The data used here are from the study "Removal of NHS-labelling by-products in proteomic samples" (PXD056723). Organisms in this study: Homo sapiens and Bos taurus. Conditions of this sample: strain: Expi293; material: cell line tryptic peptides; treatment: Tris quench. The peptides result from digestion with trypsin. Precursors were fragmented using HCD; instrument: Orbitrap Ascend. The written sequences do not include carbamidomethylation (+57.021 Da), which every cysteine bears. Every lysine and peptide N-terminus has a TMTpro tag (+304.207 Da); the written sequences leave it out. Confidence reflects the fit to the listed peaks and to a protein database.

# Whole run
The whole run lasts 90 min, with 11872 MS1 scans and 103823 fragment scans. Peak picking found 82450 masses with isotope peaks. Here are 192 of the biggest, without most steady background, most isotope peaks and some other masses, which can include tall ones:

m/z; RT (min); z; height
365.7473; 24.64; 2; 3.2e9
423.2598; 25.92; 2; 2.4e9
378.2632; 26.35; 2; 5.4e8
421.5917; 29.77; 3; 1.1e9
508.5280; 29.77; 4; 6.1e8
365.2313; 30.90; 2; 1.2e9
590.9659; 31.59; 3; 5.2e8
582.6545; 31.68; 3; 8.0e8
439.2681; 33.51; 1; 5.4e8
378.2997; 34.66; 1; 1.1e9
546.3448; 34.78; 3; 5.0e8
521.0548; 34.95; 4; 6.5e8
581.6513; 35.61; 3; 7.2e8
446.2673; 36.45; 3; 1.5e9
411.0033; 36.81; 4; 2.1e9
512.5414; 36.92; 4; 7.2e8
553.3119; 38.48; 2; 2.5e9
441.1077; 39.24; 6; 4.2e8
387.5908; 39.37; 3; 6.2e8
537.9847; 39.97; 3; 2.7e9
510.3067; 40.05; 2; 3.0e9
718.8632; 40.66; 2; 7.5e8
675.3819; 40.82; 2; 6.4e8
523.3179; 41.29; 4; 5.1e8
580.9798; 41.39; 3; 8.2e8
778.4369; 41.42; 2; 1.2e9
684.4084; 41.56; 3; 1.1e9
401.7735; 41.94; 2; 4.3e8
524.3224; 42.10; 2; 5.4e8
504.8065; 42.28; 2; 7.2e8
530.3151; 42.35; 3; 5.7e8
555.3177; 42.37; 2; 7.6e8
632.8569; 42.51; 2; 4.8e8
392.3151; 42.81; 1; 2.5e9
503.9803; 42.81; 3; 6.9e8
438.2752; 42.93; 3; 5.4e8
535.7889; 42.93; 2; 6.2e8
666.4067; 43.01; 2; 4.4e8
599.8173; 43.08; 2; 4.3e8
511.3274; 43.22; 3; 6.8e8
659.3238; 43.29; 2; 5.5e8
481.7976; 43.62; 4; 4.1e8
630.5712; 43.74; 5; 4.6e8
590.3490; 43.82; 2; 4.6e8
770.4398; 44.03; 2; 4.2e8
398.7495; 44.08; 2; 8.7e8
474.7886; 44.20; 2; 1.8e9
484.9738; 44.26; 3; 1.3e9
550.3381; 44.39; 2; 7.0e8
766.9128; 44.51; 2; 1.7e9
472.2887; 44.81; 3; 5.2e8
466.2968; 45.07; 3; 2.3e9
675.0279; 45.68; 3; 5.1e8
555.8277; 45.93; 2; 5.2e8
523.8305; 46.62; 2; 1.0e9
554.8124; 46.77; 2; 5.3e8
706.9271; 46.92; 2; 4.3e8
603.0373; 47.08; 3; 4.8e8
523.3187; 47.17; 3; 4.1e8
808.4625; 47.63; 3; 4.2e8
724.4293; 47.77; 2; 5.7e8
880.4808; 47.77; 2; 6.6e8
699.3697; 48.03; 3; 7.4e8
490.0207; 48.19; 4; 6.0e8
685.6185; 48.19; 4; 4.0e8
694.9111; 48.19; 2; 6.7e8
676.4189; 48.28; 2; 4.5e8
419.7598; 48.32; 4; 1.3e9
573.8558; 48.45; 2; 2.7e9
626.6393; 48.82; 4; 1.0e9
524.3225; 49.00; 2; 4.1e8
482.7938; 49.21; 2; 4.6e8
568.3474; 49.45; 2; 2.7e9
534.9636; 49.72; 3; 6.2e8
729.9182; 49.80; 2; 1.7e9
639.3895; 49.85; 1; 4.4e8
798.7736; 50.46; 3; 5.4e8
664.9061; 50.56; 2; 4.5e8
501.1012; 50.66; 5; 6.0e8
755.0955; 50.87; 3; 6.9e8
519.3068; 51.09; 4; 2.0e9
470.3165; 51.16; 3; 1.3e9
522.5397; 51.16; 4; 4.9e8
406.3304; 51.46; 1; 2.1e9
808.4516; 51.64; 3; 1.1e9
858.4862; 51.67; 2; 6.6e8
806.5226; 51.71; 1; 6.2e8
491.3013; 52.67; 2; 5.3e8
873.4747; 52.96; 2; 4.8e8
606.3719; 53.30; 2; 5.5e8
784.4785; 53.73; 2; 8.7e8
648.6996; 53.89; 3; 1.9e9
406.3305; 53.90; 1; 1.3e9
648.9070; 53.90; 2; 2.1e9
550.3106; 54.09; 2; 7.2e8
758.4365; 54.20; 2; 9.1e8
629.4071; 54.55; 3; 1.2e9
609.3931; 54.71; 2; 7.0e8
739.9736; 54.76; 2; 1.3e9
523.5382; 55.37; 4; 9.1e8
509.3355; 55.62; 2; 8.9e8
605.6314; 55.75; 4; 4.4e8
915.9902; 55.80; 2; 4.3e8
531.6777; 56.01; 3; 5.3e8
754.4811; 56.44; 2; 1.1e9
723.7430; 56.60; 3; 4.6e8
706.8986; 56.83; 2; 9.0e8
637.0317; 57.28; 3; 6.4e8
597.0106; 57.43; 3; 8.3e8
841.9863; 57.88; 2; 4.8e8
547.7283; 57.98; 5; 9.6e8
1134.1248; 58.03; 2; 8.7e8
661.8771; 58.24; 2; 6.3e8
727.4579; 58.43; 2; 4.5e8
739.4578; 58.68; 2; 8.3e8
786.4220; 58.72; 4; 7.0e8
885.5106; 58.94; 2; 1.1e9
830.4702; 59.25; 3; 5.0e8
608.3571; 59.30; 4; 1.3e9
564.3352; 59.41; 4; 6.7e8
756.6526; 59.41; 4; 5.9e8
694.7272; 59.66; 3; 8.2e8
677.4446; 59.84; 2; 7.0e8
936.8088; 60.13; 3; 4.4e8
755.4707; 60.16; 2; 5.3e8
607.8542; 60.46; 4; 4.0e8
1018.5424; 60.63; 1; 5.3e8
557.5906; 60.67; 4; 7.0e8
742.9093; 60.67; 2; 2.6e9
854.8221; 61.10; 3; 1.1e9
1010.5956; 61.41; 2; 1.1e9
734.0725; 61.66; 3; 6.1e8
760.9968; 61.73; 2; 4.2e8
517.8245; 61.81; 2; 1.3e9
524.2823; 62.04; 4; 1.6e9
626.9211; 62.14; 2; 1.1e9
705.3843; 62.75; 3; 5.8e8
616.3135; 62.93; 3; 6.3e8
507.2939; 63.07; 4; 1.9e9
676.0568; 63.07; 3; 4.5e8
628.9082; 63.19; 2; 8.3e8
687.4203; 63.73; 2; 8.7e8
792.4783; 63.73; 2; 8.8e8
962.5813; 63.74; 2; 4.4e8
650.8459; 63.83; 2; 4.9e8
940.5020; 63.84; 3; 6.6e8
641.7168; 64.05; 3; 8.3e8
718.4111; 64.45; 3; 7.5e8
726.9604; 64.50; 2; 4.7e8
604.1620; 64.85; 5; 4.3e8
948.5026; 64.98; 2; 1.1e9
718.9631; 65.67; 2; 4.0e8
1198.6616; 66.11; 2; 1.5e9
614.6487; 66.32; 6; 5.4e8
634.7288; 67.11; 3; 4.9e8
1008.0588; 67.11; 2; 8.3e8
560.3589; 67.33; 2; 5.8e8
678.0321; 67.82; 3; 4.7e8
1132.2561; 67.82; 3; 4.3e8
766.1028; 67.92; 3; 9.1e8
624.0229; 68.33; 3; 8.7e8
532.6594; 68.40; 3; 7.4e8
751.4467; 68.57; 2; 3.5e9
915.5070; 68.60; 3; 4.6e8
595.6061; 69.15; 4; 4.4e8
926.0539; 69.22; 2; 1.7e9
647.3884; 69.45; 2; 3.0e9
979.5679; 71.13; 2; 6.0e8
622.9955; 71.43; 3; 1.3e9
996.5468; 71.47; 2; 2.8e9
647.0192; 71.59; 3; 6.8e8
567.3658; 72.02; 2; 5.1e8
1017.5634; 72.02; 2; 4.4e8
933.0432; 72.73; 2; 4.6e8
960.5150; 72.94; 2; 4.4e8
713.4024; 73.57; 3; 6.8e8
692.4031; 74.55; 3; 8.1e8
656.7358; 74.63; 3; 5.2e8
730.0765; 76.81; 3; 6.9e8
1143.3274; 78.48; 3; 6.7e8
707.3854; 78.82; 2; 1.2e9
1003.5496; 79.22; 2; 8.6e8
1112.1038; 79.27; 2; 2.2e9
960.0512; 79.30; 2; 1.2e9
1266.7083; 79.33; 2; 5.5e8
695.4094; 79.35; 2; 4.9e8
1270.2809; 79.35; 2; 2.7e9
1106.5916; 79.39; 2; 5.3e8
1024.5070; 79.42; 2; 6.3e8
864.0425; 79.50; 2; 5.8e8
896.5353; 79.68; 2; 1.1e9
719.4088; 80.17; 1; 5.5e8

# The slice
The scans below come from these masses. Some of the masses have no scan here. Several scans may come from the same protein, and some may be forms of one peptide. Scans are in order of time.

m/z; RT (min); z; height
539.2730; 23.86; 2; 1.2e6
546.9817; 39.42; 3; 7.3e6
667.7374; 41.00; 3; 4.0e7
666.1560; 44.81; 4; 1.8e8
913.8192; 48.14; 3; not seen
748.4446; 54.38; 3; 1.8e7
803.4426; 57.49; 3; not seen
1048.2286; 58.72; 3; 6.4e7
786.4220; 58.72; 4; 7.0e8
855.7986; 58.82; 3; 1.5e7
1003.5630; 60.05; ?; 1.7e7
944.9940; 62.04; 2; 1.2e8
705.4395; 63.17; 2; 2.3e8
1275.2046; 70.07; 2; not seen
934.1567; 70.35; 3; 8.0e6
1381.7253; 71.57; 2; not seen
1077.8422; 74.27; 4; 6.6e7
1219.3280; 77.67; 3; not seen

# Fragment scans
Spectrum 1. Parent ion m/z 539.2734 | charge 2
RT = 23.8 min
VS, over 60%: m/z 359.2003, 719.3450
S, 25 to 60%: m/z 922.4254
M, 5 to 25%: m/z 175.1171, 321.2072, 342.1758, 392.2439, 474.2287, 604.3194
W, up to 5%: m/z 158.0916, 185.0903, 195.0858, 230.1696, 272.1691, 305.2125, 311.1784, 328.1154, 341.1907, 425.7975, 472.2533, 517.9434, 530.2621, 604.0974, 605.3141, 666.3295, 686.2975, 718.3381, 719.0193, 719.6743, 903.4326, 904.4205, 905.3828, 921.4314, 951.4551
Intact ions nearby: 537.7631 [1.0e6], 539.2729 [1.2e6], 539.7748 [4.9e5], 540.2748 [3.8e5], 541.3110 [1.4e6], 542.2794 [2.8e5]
Marked peaks:
  175.1171 y1 +R
  359.2003 y3 +PS
  474.2287 y4 +D
  686.2975 y6 +PD
  392.2439 b1 +S
  604.3194 b3 +PD
  719.3450 b4 +D
  903.4326 b6 +PS
  158.0916 y1-NH3
  341.1907 y3-H2O
  342.1758 y3-NH3
  530.2621 p-H2O(2+)
  185.0903 internal-PS
  305.2125 cleaved tag
Best hit: SPDDPSR (0.98)
Protein: Alpha-enolase (ENO1, P06733)

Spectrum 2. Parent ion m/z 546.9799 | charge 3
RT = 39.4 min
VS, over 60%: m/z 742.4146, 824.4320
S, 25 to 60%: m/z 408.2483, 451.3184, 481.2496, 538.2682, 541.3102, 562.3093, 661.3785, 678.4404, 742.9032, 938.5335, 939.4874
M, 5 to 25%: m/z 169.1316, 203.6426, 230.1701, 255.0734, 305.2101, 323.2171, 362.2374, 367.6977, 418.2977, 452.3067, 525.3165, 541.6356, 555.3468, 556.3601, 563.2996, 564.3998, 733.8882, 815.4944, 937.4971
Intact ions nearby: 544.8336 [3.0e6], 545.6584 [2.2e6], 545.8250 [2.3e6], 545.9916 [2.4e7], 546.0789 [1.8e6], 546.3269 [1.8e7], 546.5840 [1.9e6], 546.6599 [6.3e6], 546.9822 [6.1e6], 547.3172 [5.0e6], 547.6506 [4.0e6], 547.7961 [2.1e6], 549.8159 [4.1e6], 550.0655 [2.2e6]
Marked peaks:
  451.3184 y1 +K
  564.3998 y2 +L
  678.4404 y3 +N
  815.4944 y4 +H
  408.2483 y4(2+)
  362.2374 b1 +G
  562.3093 b3 +AE
  661.3785 b4 +V
  824.4320 b5 +Y
  481.2496 b6(2+) +H
  538.2682 b7(2+) +N
  541.3102 p-NH3(3+)
  305.2101 cleaved tag
Best hit: GAEVYHNLK (0.99)
Protein: Alpha-enolase (ENO1, P06733)

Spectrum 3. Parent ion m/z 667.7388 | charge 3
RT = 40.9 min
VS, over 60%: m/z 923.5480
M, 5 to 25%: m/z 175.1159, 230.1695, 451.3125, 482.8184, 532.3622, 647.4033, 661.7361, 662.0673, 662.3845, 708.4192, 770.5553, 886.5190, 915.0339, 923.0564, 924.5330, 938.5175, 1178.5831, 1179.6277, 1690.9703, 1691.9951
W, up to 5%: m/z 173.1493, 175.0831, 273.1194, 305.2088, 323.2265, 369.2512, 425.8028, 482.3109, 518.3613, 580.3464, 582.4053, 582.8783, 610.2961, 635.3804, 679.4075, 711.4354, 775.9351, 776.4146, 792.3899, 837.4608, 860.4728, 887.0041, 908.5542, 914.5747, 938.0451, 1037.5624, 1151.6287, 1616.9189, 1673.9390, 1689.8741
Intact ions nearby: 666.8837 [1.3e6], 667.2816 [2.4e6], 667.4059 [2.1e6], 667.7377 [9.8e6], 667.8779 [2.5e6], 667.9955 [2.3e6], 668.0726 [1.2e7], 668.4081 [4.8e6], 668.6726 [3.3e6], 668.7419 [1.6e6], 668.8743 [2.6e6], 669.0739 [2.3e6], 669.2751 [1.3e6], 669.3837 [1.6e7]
Marked peaks:
  451.3125 y1 +K
  708.4192 y3 +QE
  837.4608 y4 +E
  938.5175 y5 +T
  1037.5624 y6 +V
  1151.6287 y7 +N
  425.8028 b2(2+) +KL
  482.8184 b3(2+) +N
  532.3622 b4(2+) +V
  582.8783 b5(2+) +T
  647.4033 b6(2+) +E
  711.4354 b7(2+) +Q
  661.7361 p-H2O(3+)
  662.0673 p-NH3(3+)
Best hit: KLNVTEQEK (0.99)
Protein: Alpha-enolase (ENO1, P06733)

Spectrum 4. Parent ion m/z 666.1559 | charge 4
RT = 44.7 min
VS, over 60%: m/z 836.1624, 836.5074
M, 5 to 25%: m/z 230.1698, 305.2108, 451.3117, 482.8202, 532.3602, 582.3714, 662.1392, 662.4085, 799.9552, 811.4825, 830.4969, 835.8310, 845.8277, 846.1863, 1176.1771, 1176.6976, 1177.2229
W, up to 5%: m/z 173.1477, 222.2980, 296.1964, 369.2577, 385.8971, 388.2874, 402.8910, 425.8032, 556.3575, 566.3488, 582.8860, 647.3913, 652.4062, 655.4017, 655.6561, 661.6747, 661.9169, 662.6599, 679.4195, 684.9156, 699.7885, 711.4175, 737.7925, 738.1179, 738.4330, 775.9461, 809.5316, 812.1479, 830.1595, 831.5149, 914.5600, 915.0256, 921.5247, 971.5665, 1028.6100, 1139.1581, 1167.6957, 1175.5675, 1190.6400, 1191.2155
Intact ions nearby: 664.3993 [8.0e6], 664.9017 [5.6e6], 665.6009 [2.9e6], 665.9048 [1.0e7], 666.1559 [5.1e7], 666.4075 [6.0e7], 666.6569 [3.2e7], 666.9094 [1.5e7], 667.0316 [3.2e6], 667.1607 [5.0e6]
Compared with scan 3, the neutral mass is about 660.40 Da heavier. The peaks in common include scan 3's b2(2+), b3(2+), b4(2+), b5(2+), b6(2+) and y1.
Marked peaks:
  451.3117 y1 +K
  566.3488 y2 +D
  679.4195 y3 +I
  556.3575 y4(2+) +K
  684.9156 y6(2+) +QE
  799.9552 y8(2+) +TE
  369.2577 b1(2+) +K
  425.8032 b2(2+) +L
  482.8202 b3(2+) +N
  532.3602 b4(2+) +V
  582.8860 b5(2+) +T
  647.3913 b6(2+) +E
  711.4175 b7(2+) +Q
  775.9461 b8(2+) +E
  662.4085 y3-NH3
  661.9169 p-NH3(4+)
  305.2108 cleaved tag
Best hit: KLNVTEQEKIDK (0.90)
Protein: Alpha-enolase (ENO1, P06733)

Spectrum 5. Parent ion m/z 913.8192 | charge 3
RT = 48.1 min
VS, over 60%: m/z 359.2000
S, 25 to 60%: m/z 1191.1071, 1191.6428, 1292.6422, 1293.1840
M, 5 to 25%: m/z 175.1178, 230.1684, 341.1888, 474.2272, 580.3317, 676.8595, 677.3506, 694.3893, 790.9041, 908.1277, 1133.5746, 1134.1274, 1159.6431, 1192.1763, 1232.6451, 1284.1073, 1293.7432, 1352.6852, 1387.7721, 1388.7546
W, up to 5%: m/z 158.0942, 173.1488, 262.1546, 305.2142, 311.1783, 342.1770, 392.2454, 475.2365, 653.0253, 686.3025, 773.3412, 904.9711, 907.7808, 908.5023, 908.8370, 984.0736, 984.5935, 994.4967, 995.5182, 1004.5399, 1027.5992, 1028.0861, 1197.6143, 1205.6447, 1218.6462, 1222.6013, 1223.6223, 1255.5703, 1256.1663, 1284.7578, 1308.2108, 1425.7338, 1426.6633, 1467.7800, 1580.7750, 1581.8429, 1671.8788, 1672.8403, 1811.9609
Against scan 1, this peptide measures about 1661.90 Da heavier. The peaks in common include that scan's b1, y1, y3, y4 and y6.
Marked peaks:
  175.1178 y1 +R
  262.1546 y2 +S
  359.2000 y3 +P
  474.2272 y4 +D
  686.3025 y6 +PD
  773.3412 y7 +S
  1205.6447 y8 +K
  676.8595 y9(2+) +F
  790.9041 y11(2+) +LD
  392.2454 b1 +S
  1159.6431 b5
  580.3317 b5(2+)
  1387.7721 b7 +LD
  694.3893 b7(2+)
  984.0736 b9(2+) +FK
  1027.5992 b10(2+) +S
  158.0942 y1-NH3
  341.1888 y3-H2O
  342.1770 y3-NH3
  305.2142 cleaved tag
Best hit: SGKYDLDFKSPDDPSR (0.99)
Protein: Alpha-enolase (ENO1, P06733)

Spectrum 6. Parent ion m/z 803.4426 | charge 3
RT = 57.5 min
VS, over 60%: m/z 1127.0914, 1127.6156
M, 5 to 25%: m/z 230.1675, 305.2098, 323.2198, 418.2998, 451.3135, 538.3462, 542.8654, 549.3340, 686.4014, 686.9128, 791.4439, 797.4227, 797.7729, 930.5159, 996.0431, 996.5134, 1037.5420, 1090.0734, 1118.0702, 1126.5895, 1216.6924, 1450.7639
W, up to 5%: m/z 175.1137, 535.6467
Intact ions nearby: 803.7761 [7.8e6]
Marked peaks:
  451.3135 y1 +K
  538.3462 y2 +S
  686.4014 y7(2+)
  930.5159 y11(2+)
  996.0431 y12(2+) +M
  418.2998 b1 +L
  549.3340 b2 +M
  1037.5420 b6
  797.7729 p-NH3(3+)
Best hit: LMIEMDGTENKSK (0.90)
Protein: Alpha-enolase (ENO1, P06733)

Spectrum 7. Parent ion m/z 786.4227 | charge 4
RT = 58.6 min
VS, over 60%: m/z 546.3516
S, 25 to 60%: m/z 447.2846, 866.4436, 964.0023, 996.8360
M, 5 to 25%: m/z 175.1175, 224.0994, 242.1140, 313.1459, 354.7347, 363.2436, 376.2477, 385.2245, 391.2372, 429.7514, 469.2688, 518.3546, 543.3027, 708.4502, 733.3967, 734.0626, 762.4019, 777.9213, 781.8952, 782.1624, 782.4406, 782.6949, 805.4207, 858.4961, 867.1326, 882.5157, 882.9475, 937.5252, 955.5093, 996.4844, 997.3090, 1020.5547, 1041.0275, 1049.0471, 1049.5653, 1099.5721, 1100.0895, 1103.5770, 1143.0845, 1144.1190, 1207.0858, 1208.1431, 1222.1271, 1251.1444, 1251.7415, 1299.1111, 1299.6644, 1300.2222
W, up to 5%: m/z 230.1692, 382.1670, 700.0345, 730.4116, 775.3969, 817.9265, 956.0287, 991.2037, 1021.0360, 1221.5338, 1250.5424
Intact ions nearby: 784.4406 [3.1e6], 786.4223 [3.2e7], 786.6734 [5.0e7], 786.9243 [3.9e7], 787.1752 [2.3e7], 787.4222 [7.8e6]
Marked peaks:
  175.1175 y1 +R
  708.4502 y3 +KT
  354.7347 y3(2+)
  937.5252 y5 +ND
  469.2688 y5(2+)
  782.4406 y10(2+)
  964.0023 y13(2+) +YEA
  1020.5547 y14(2+) +I
  1049.0471 y15(2+) +G
  1099.5721 y16(2+) +T
  733.3967 y16(3+)
  1143.0845 y17(2+) +S
  762.4019 y17(3+)
  866.4436 y21(3+)
  376.2477 b1 +A
  447.2846 b2 +A
  546.3516 b3 +V
  858.4961 b7
  1103.5770 b19(2+)
  955.5093 y13-NH3(2+)
  518.3546 a3
  782.1624 p-NH3(4+)
  313.1459 internal-PSGA
Best hit: AAVPSGASTGIYEALELRDNDKTR (0.99)
Protein: Alpha-enolase (ENO1, P06733)

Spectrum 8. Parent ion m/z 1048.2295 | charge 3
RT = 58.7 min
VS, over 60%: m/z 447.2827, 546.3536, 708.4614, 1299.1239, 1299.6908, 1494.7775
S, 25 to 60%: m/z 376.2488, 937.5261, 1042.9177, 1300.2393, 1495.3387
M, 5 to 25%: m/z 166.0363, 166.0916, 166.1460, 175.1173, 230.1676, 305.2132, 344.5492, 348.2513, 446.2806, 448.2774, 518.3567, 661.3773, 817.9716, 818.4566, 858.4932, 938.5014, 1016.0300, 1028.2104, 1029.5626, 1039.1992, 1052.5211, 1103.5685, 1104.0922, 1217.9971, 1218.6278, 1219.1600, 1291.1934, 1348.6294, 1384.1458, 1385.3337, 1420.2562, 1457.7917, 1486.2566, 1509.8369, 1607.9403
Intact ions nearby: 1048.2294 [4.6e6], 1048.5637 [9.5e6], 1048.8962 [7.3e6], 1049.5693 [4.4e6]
The same neutral mass as scan 7, at another charge and at about the same time. The peaks in common include that scan's b1, b2, b3, b7, b19(2+), y1, y3 and y5.
Marked peaks:
  175.1173 y1 +R
  708.4614 y3 +KT
  937.5261 y5 +ND
  661.3773 y8(2+) +LRD
  817.9716 y11(2+) +ALE
  376.2488 b1 +A
  447.2827 b2 +A
  546.3536 b3 +V
  858.4932 b7
  1103.5685 b19(2+)
  348.2513 a1
  518.3567 a3
  305.2132 cleaved tag
Best hit: AAVPSGASTGIYEALELRDNDKTR (0.90)
Protein: Alpha-enolase (ENO1, P06733)

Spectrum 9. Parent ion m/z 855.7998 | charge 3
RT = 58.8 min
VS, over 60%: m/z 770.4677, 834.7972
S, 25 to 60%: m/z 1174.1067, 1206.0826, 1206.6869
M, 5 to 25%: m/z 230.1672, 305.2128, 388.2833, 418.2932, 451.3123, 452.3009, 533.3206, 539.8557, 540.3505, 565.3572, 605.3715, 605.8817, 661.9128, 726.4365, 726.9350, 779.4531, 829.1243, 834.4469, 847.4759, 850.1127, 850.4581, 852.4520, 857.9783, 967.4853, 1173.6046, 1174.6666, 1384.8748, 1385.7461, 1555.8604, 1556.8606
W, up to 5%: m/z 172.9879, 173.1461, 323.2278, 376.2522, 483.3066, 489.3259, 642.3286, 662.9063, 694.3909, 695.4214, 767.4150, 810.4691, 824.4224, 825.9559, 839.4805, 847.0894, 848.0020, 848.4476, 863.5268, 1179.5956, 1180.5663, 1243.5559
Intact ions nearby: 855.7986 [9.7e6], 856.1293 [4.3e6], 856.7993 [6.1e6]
Marked peaks:
  451.3123 y1 +K
  565.3572 y2 +N
  694.3909 y3 +E
  852.4520 y5 +GT
  967.4853 y6 +D
  1243.5559 y8 +EM[Oxidation]
  418.2932 b1 +I
  533.3206 b2 +D
  483.3066 b3(2+) +K
  539.8557 b4(2+) +L
  605.3715 b5(2+) +M
  661.9128 b6(2+) +I
  726.4365 b7(2+) +E
  834.4469 y5-H2O
  848.4476 b9-H2O(2+)
  850.1127 p-NH3(3+)
  305.2128 cleaved tag
  726.9350 b7(2+) M+1
Best hit: IDKLMIEM[Oxidation]DGTENK (0.90)
Protein: Alpha-enolase (ENO1, P06733)

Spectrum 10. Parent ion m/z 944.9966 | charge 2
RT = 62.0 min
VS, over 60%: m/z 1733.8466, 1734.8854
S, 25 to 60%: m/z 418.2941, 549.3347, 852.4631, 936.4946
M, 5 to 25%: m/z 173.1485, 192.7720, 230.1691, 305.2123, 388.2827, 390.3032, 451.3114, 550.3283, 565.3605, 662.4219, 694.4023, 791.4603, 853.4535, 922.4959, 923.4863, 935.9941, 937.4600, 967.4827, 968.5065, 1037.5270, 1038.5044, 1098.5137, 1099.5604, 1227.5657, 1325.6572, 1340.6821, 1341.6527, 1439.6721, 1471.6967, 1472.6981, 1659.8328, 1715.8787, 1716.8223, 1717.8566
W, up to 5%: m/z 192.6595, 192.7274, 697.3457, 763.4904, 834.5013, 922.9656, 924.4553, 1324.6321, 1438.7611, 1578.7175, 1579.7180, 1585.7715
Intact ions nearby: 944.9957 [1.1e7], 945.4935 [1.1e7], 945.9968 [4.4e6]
Compared with scan 6, the neutral mass is about 519.33 Da lighter. The peaks in common include that scan's b1, b2, b6 and y1.
Marked peaks:
  451.3114 y1 +K
  565.3605 y2 +N
  694.4023 y3 +E
  852.4631 y5 +GT
  967.4827 y6 +D
  1098.5137 y7 +M
  1227.5657 y8 +E
  1340.6821 y9 +I
  1471.6967 y10 +M
  418.2941 b1 +L
  549.3347 b2 +M
  662.4219 b3 +I
  791.4603 b4 +E
  922.4959 b5 +M
  1037.5270 b6 +D
  1324.6321 b9 +GTE
  390.3032 a1
  935.9941 p-H2O(2+)
  936.4946 p-NH3(2+)
  305.2123 cleaved tag
  1472.6981 y10 M+1
Best hit: LMIEMDGTENK (0.99)
Protein: Alpha-enolase (ENO1, P06733)

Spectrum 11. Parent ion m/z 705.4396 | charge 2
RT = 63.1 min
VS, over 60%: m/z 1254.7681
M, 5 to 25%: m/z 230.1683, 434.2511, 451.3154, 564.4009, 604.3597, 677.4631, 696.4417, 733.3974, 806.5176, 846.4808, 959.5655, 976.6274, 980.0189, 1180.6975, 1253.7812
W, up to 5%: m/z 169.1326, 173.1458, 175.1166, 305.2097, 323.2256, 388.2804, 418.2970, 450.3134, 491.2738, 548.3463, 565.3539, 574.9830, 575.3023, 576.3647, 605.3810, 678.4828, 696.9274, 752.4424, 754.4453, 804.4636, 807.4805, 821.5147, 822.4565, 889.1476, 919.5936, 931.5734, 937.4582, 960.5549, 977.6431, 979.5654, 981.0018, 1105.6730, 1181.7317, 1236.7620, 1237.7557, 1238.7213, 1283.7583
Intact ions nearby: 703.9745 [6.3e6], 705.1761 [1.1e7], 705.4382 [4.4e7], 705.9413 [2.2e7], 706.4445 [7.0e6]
Marked peaks:
  451.3154 y1 +K
  564.4009 y2 +L
  806.5176 y4 +EL
  976.6274 y6 +GL
  434.2511 b1 +E
  491.2738 b2 +G
  604.3597 b3 +L
  733.3974 b4 +E
  846.4808 b5 +L
  959.5655 b6 +L
  576.3647 a3
  931.5734 a6
  696.9274 p-NH3(2+)
  305.2097 cleaved tag
Best hit: EGLELLK (0.75)
Protein: Alpha-enolase (ENO1, P06733) (or a close relative), if the peptide is right

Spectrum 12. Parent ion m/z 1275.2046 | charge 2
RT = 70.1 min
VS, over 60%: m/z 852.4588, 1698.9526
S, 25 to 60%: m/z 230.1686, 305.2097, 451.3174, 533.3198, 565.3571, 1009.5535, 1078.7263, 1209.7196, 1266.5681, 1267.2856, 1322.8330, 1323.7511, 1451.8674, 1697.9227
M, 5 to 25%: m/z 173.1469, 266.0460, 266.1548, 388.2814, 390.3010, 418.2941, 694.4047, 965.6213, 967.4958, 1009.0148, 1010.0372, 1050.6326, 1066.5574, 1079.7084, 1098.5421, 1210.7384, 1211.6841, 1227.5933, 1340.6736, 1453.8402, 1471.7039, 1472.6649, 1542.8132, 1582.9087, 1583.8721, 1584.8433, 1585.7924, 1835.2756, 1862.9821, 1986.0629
Relative to scan 9, the neutral mass is about 15.98 Da lighter. Recurring here: scan 9's b1, b2, y1, y2, y3, y5 and y6. Moved by the same mass: that scan's y8 to 1227.5933.
Marked peaks:
  451.3174 y1 +K
  565.3571 y2 +N
  694.4047 y3 +E
  852.4588 y5 +GT
  967.4958 y6 +D
  1098.5421 y7 +M
  1227.5933 y8 +E
  1340.6736 y9 +I
  1471.7039 y10 +M
  1066.5574 y13(2+) +DKL
  418.2941 b1 +I
  533.3198 b2 +D
  965.6213 b3 +K
  1078.7263 b4 +L
  1322.8330 b6 +MI
  1451.8674 b7 +E
  1582.9087 b8 +M
  1697.9227 b9 +D
  390.3010 a1
  305.2097 cleaved tag
Best hit: IDKLMIEMDGTENK (0.99)
Protein: Alpha-enolase (ENO1, P06733)

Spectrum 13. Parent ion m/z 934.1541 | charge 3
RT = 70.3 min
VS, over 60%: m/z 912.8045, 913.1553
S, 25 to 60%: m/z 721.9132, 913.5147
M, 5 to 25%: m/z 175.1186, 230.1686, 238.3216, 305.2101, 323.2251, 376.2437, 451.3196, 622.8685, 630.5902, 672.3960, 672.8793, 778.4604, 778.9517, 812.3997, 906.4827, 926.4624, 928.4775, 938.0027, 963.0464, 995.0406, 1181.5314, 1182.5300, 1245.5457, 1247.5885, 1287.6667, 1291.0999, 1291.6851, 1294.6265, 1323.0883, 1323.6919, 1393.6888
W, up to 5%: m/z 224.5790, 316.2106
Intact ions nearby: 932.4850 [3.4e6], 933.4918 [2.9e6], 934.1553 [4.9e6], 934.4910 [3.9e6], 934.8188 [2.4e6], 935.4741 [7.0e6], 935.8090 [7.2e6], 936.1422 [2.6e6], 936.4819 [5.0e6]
Marked peaks:
  175.1186 y1 +R
  926.4624 y8
  1245.5457 y11 +GM[Oxidation]D
  995.0406 y15(2+)
  376.2437 b1 +A
  812.3997 b5
  622.8685 b6(2+) +K
  672.3960 b7(2+) +V
  721.9132 b8(2+) +V
  778.4604 b9(2+) +I
  938.0027 b12(2+) +GM[Oxidation]D
  1294.6265 y12-CH4SO
  928.4775 p-NH3(3+)
  305.2101 cleaved tag
Best hit: AGYTDKVVIGM[Oxidation]DVAASEFFR (0.90)
Protein: Alpha-enolase (ENO1, P06733)

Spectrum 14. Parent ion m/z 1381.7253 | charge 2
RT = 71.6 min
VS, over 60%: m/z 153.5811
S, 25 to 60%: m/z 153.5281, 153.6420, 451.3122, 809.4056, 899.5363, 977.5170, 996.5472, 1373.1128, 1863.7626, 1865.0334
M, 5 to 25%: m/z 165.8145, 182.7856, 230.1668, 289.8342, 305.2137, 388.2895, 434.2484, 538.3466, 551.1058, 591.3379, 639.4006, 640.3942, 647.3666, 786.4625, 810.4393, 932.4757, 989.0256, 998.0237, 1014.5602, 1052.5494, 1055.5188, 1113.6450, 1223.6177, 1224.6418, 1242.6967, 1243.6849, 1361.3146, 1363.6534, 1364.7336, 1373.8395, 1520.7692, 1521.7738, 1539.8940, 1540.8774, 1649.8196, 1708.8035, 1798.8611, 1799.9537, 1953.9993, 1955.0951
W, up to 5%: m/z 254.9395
Marked peaks:
  451.3122 y1 +K
  538.3466 y2 +S
  639.4006 y3 +T
  786.4625 y4 +F
  899.5363 y5 +L
  1014.5602 y6 +D
  1113.6450 y7 +V
  1242.6967 y8 +E
  1953.9993 y15
  977.5170 y15(2+)
  434.2484 b1 +E
  1052.5494 b6
  1223.6177 b8 +GN
  1520.7692 b11 +PTV
  1649.8196 b12 +E
  932.4757 b14(2+) +VD
  989.0256 b15(2+) +L
  996.5472 y6-H2O
  1224.6418 y8-H2O
  1521.7738 b11 M+1
Best hit: EIFDSRGNPTVEVDLFTSK (0.99)
Protein: Alpha-enolase (ENO1, P06733)

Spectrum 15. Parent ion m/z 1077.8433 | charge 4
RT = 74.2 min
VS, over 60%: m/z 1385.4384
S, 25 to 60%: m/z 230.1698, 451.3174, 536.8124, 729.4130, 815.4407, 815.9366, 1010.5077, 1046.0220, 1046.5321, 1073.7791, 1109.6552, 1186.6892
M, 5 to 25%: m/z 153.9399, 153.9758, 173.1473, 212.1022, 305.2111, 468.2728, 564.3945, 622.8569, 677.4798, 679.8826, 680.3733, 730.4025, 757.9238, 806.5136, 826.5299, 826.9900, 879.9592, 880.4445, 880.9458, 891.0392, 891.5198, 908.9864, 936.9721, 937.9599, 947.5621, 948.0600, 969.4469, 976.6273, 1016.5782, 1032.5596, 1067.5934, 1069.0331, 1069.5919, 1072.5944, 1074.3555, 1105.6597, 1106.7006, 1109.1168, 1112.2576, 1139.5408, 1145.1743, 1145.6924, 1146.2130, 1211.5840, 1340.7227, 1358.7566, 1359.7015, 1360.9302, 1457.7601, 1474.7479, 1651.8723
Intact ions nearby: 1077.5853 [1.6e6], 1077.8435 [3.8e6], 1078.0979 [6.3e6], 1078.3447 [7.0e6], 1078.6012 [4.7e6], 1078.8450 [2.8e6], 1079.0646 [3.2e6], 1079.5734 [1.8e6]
Marked peaks:
  451.3174 y1 +K
  564.3945 y2 +L
  677.4798 y3 +L
  806.5136 y4 +E
  976.6273 y6 +GL
  1105.6597 y7 +E
  826.5299 y9(2+) +NK
  891.0392 y10(2+) +E
  947.5621 y11(2+) +L
  1109.6552 y14(2+) +PNI
  1145.1743 y15(2+) +A
  468.2728 b1 +Y
  536.8124 b4(2+) +GKD
  622.8569 b6(2+) +AT
  1358.7566 b7 +N
  679.8826 b7(2+)
  729.4130 b8(2+) +V
  757.9238 b9(2+) +G
  815.4407 b10(2+) +D
  879.9592 b11(2+) +E
  936.9721 b13(2+) +GG
  1010.5077 b14(2+) +F
  1046.0220 b15(2+) +A
  1340.7227 b7-H2O
  212.1022 internal-PN
  305.2111 cleaved tag
  815.9366 b10(2+) M+1
  948.0600 y11(2+) M+1
  1046.5321 b15(2+) M+1
Best hit: YGKDATNVGDEGGFAPNILENKEGLELLK (0.99)
Protein: Alpha-enolase (ENO1, P06733)

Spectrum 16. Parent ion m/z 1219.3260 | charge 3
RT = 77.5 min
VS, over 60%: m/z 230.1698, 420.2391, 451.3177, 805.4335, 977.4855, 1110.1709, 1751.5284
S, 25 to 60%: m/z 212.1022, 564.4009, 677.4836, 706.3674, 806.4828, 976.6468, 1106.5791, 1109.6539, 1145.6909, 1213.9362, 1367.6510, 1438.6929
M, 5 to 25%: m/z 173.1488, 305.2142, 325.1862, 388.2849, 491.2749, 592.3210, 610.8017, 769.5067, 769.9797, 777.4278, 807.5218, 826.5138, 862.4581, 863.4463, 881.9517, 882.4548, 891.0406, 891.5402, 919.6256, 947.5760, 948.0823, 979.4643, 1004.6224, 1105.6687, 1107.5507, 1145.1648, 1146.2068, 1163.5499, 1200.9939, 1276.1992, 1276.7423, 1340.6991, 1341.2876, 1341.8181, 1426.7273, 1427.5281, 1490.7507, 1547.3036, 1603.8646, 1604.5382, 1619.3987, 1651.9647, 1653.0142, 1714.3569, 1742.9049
Relative to scan 15, this peptide measures about 652.39 Da lighter. Recurring here: scan 15's y3, y6, y7, y9(2+), y10(2+), y11(2+), y14(2+) and y15(2+). Moved by the same mass: scan 15's b7 to 706.3674 (b4 here).
Marked peaks:
  451.3177 y1 +K
  564.4009 y2 +L
  677.4836 y3 +L
  919.6256 y5 +LE
  976.6468 y6 +G
  1105.6687 y7 +E
  769.5067 y8(2+) +K
  826.5138 y9(2+) +N
  891.0406 y10(2+) +E
  947.5760 y11(2+) +L
  1109.6539 y14(2+) +PNI
  1145.1648 y15(2+) +A
  420.2391 b1 +D
  491.2749 b2 +A
  592.3210 b3 +T
  706.3674 b4 +N
  805.4335 b5 +V
  862.4581 b6 +G
  977.4855 b7 +D
  1163.5499 b9 +EG
  1367.6510 b11 +GF
  1438.6929 b12 +A
  1340.6991 b20(2+)
  212.1022 internal-PN
  325.1862 internal-PNI
  305.2142 cleaved tag
  891.5402 y10(2+) M+1
  948.0823 y11(2+) M+1
Best hit: DATNVGDEGGFAPNILENKEGLELLK (0.99)
Protein: Alpha-enolase (ENO1, P06733)

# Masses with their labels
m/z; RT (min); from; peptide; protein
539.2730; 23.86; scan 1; SPDDPSR; ENO1
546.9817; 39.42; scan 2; GAEVYHNLK; ENO1
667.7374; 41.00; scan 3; KLNVTEQEK; ENO1
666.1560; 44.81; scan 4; KLNVTEQEKIDK; ENO1
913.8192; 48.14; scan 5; SGKYDLDFKSPDDPSR; ENO1
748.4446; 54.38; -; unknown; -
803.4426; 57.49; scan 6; LMIEMDGTENKSK; ENO1
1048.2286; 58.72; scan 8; AAVPSGASTGIYEALELRDNDKTR; ENO1
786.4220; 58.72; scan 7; AAVPSGASTGIYEALELRDNDKTR; ENO1
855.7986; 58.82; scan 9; IDKLMIEM[Oxidation]DGTENK; ENO1
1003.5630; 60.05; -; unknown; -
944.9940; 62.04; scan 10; LMIEMDGTENK; ENO1
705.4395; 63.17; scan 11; EGLELLK (uncertain); ENO1 (or a close relative), if the peptide is right
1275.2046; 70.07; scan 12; IDKLMIEMDGTENK; ENO1
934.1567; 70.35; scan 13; AGYTDKVVIGM[Oxidation]DVAASEFFR; ENO1
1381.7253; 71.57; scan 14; EIFDSRGNPTVEVDLFTSK; ENO1
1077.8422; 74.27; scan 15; YGKDATNVGDEGGFAPNILENKEGLELLK; ENO1
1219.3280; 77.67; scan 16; DATNVGDEGGFAPNILENKEGLELLK; ENO1

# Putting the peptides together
- Scans 1, 2, 3, 4, 5, 6, 7, 8, 9, 10, 12, 13, 14, 15 and 16: 13 peptides of Alpha-enolase (ENO1, P06733). These scans cover residues 10-28, 33-56, 81-105, 185-193, 200-228 and 234-269 of its 434 residues. Scan 11 may belong here too.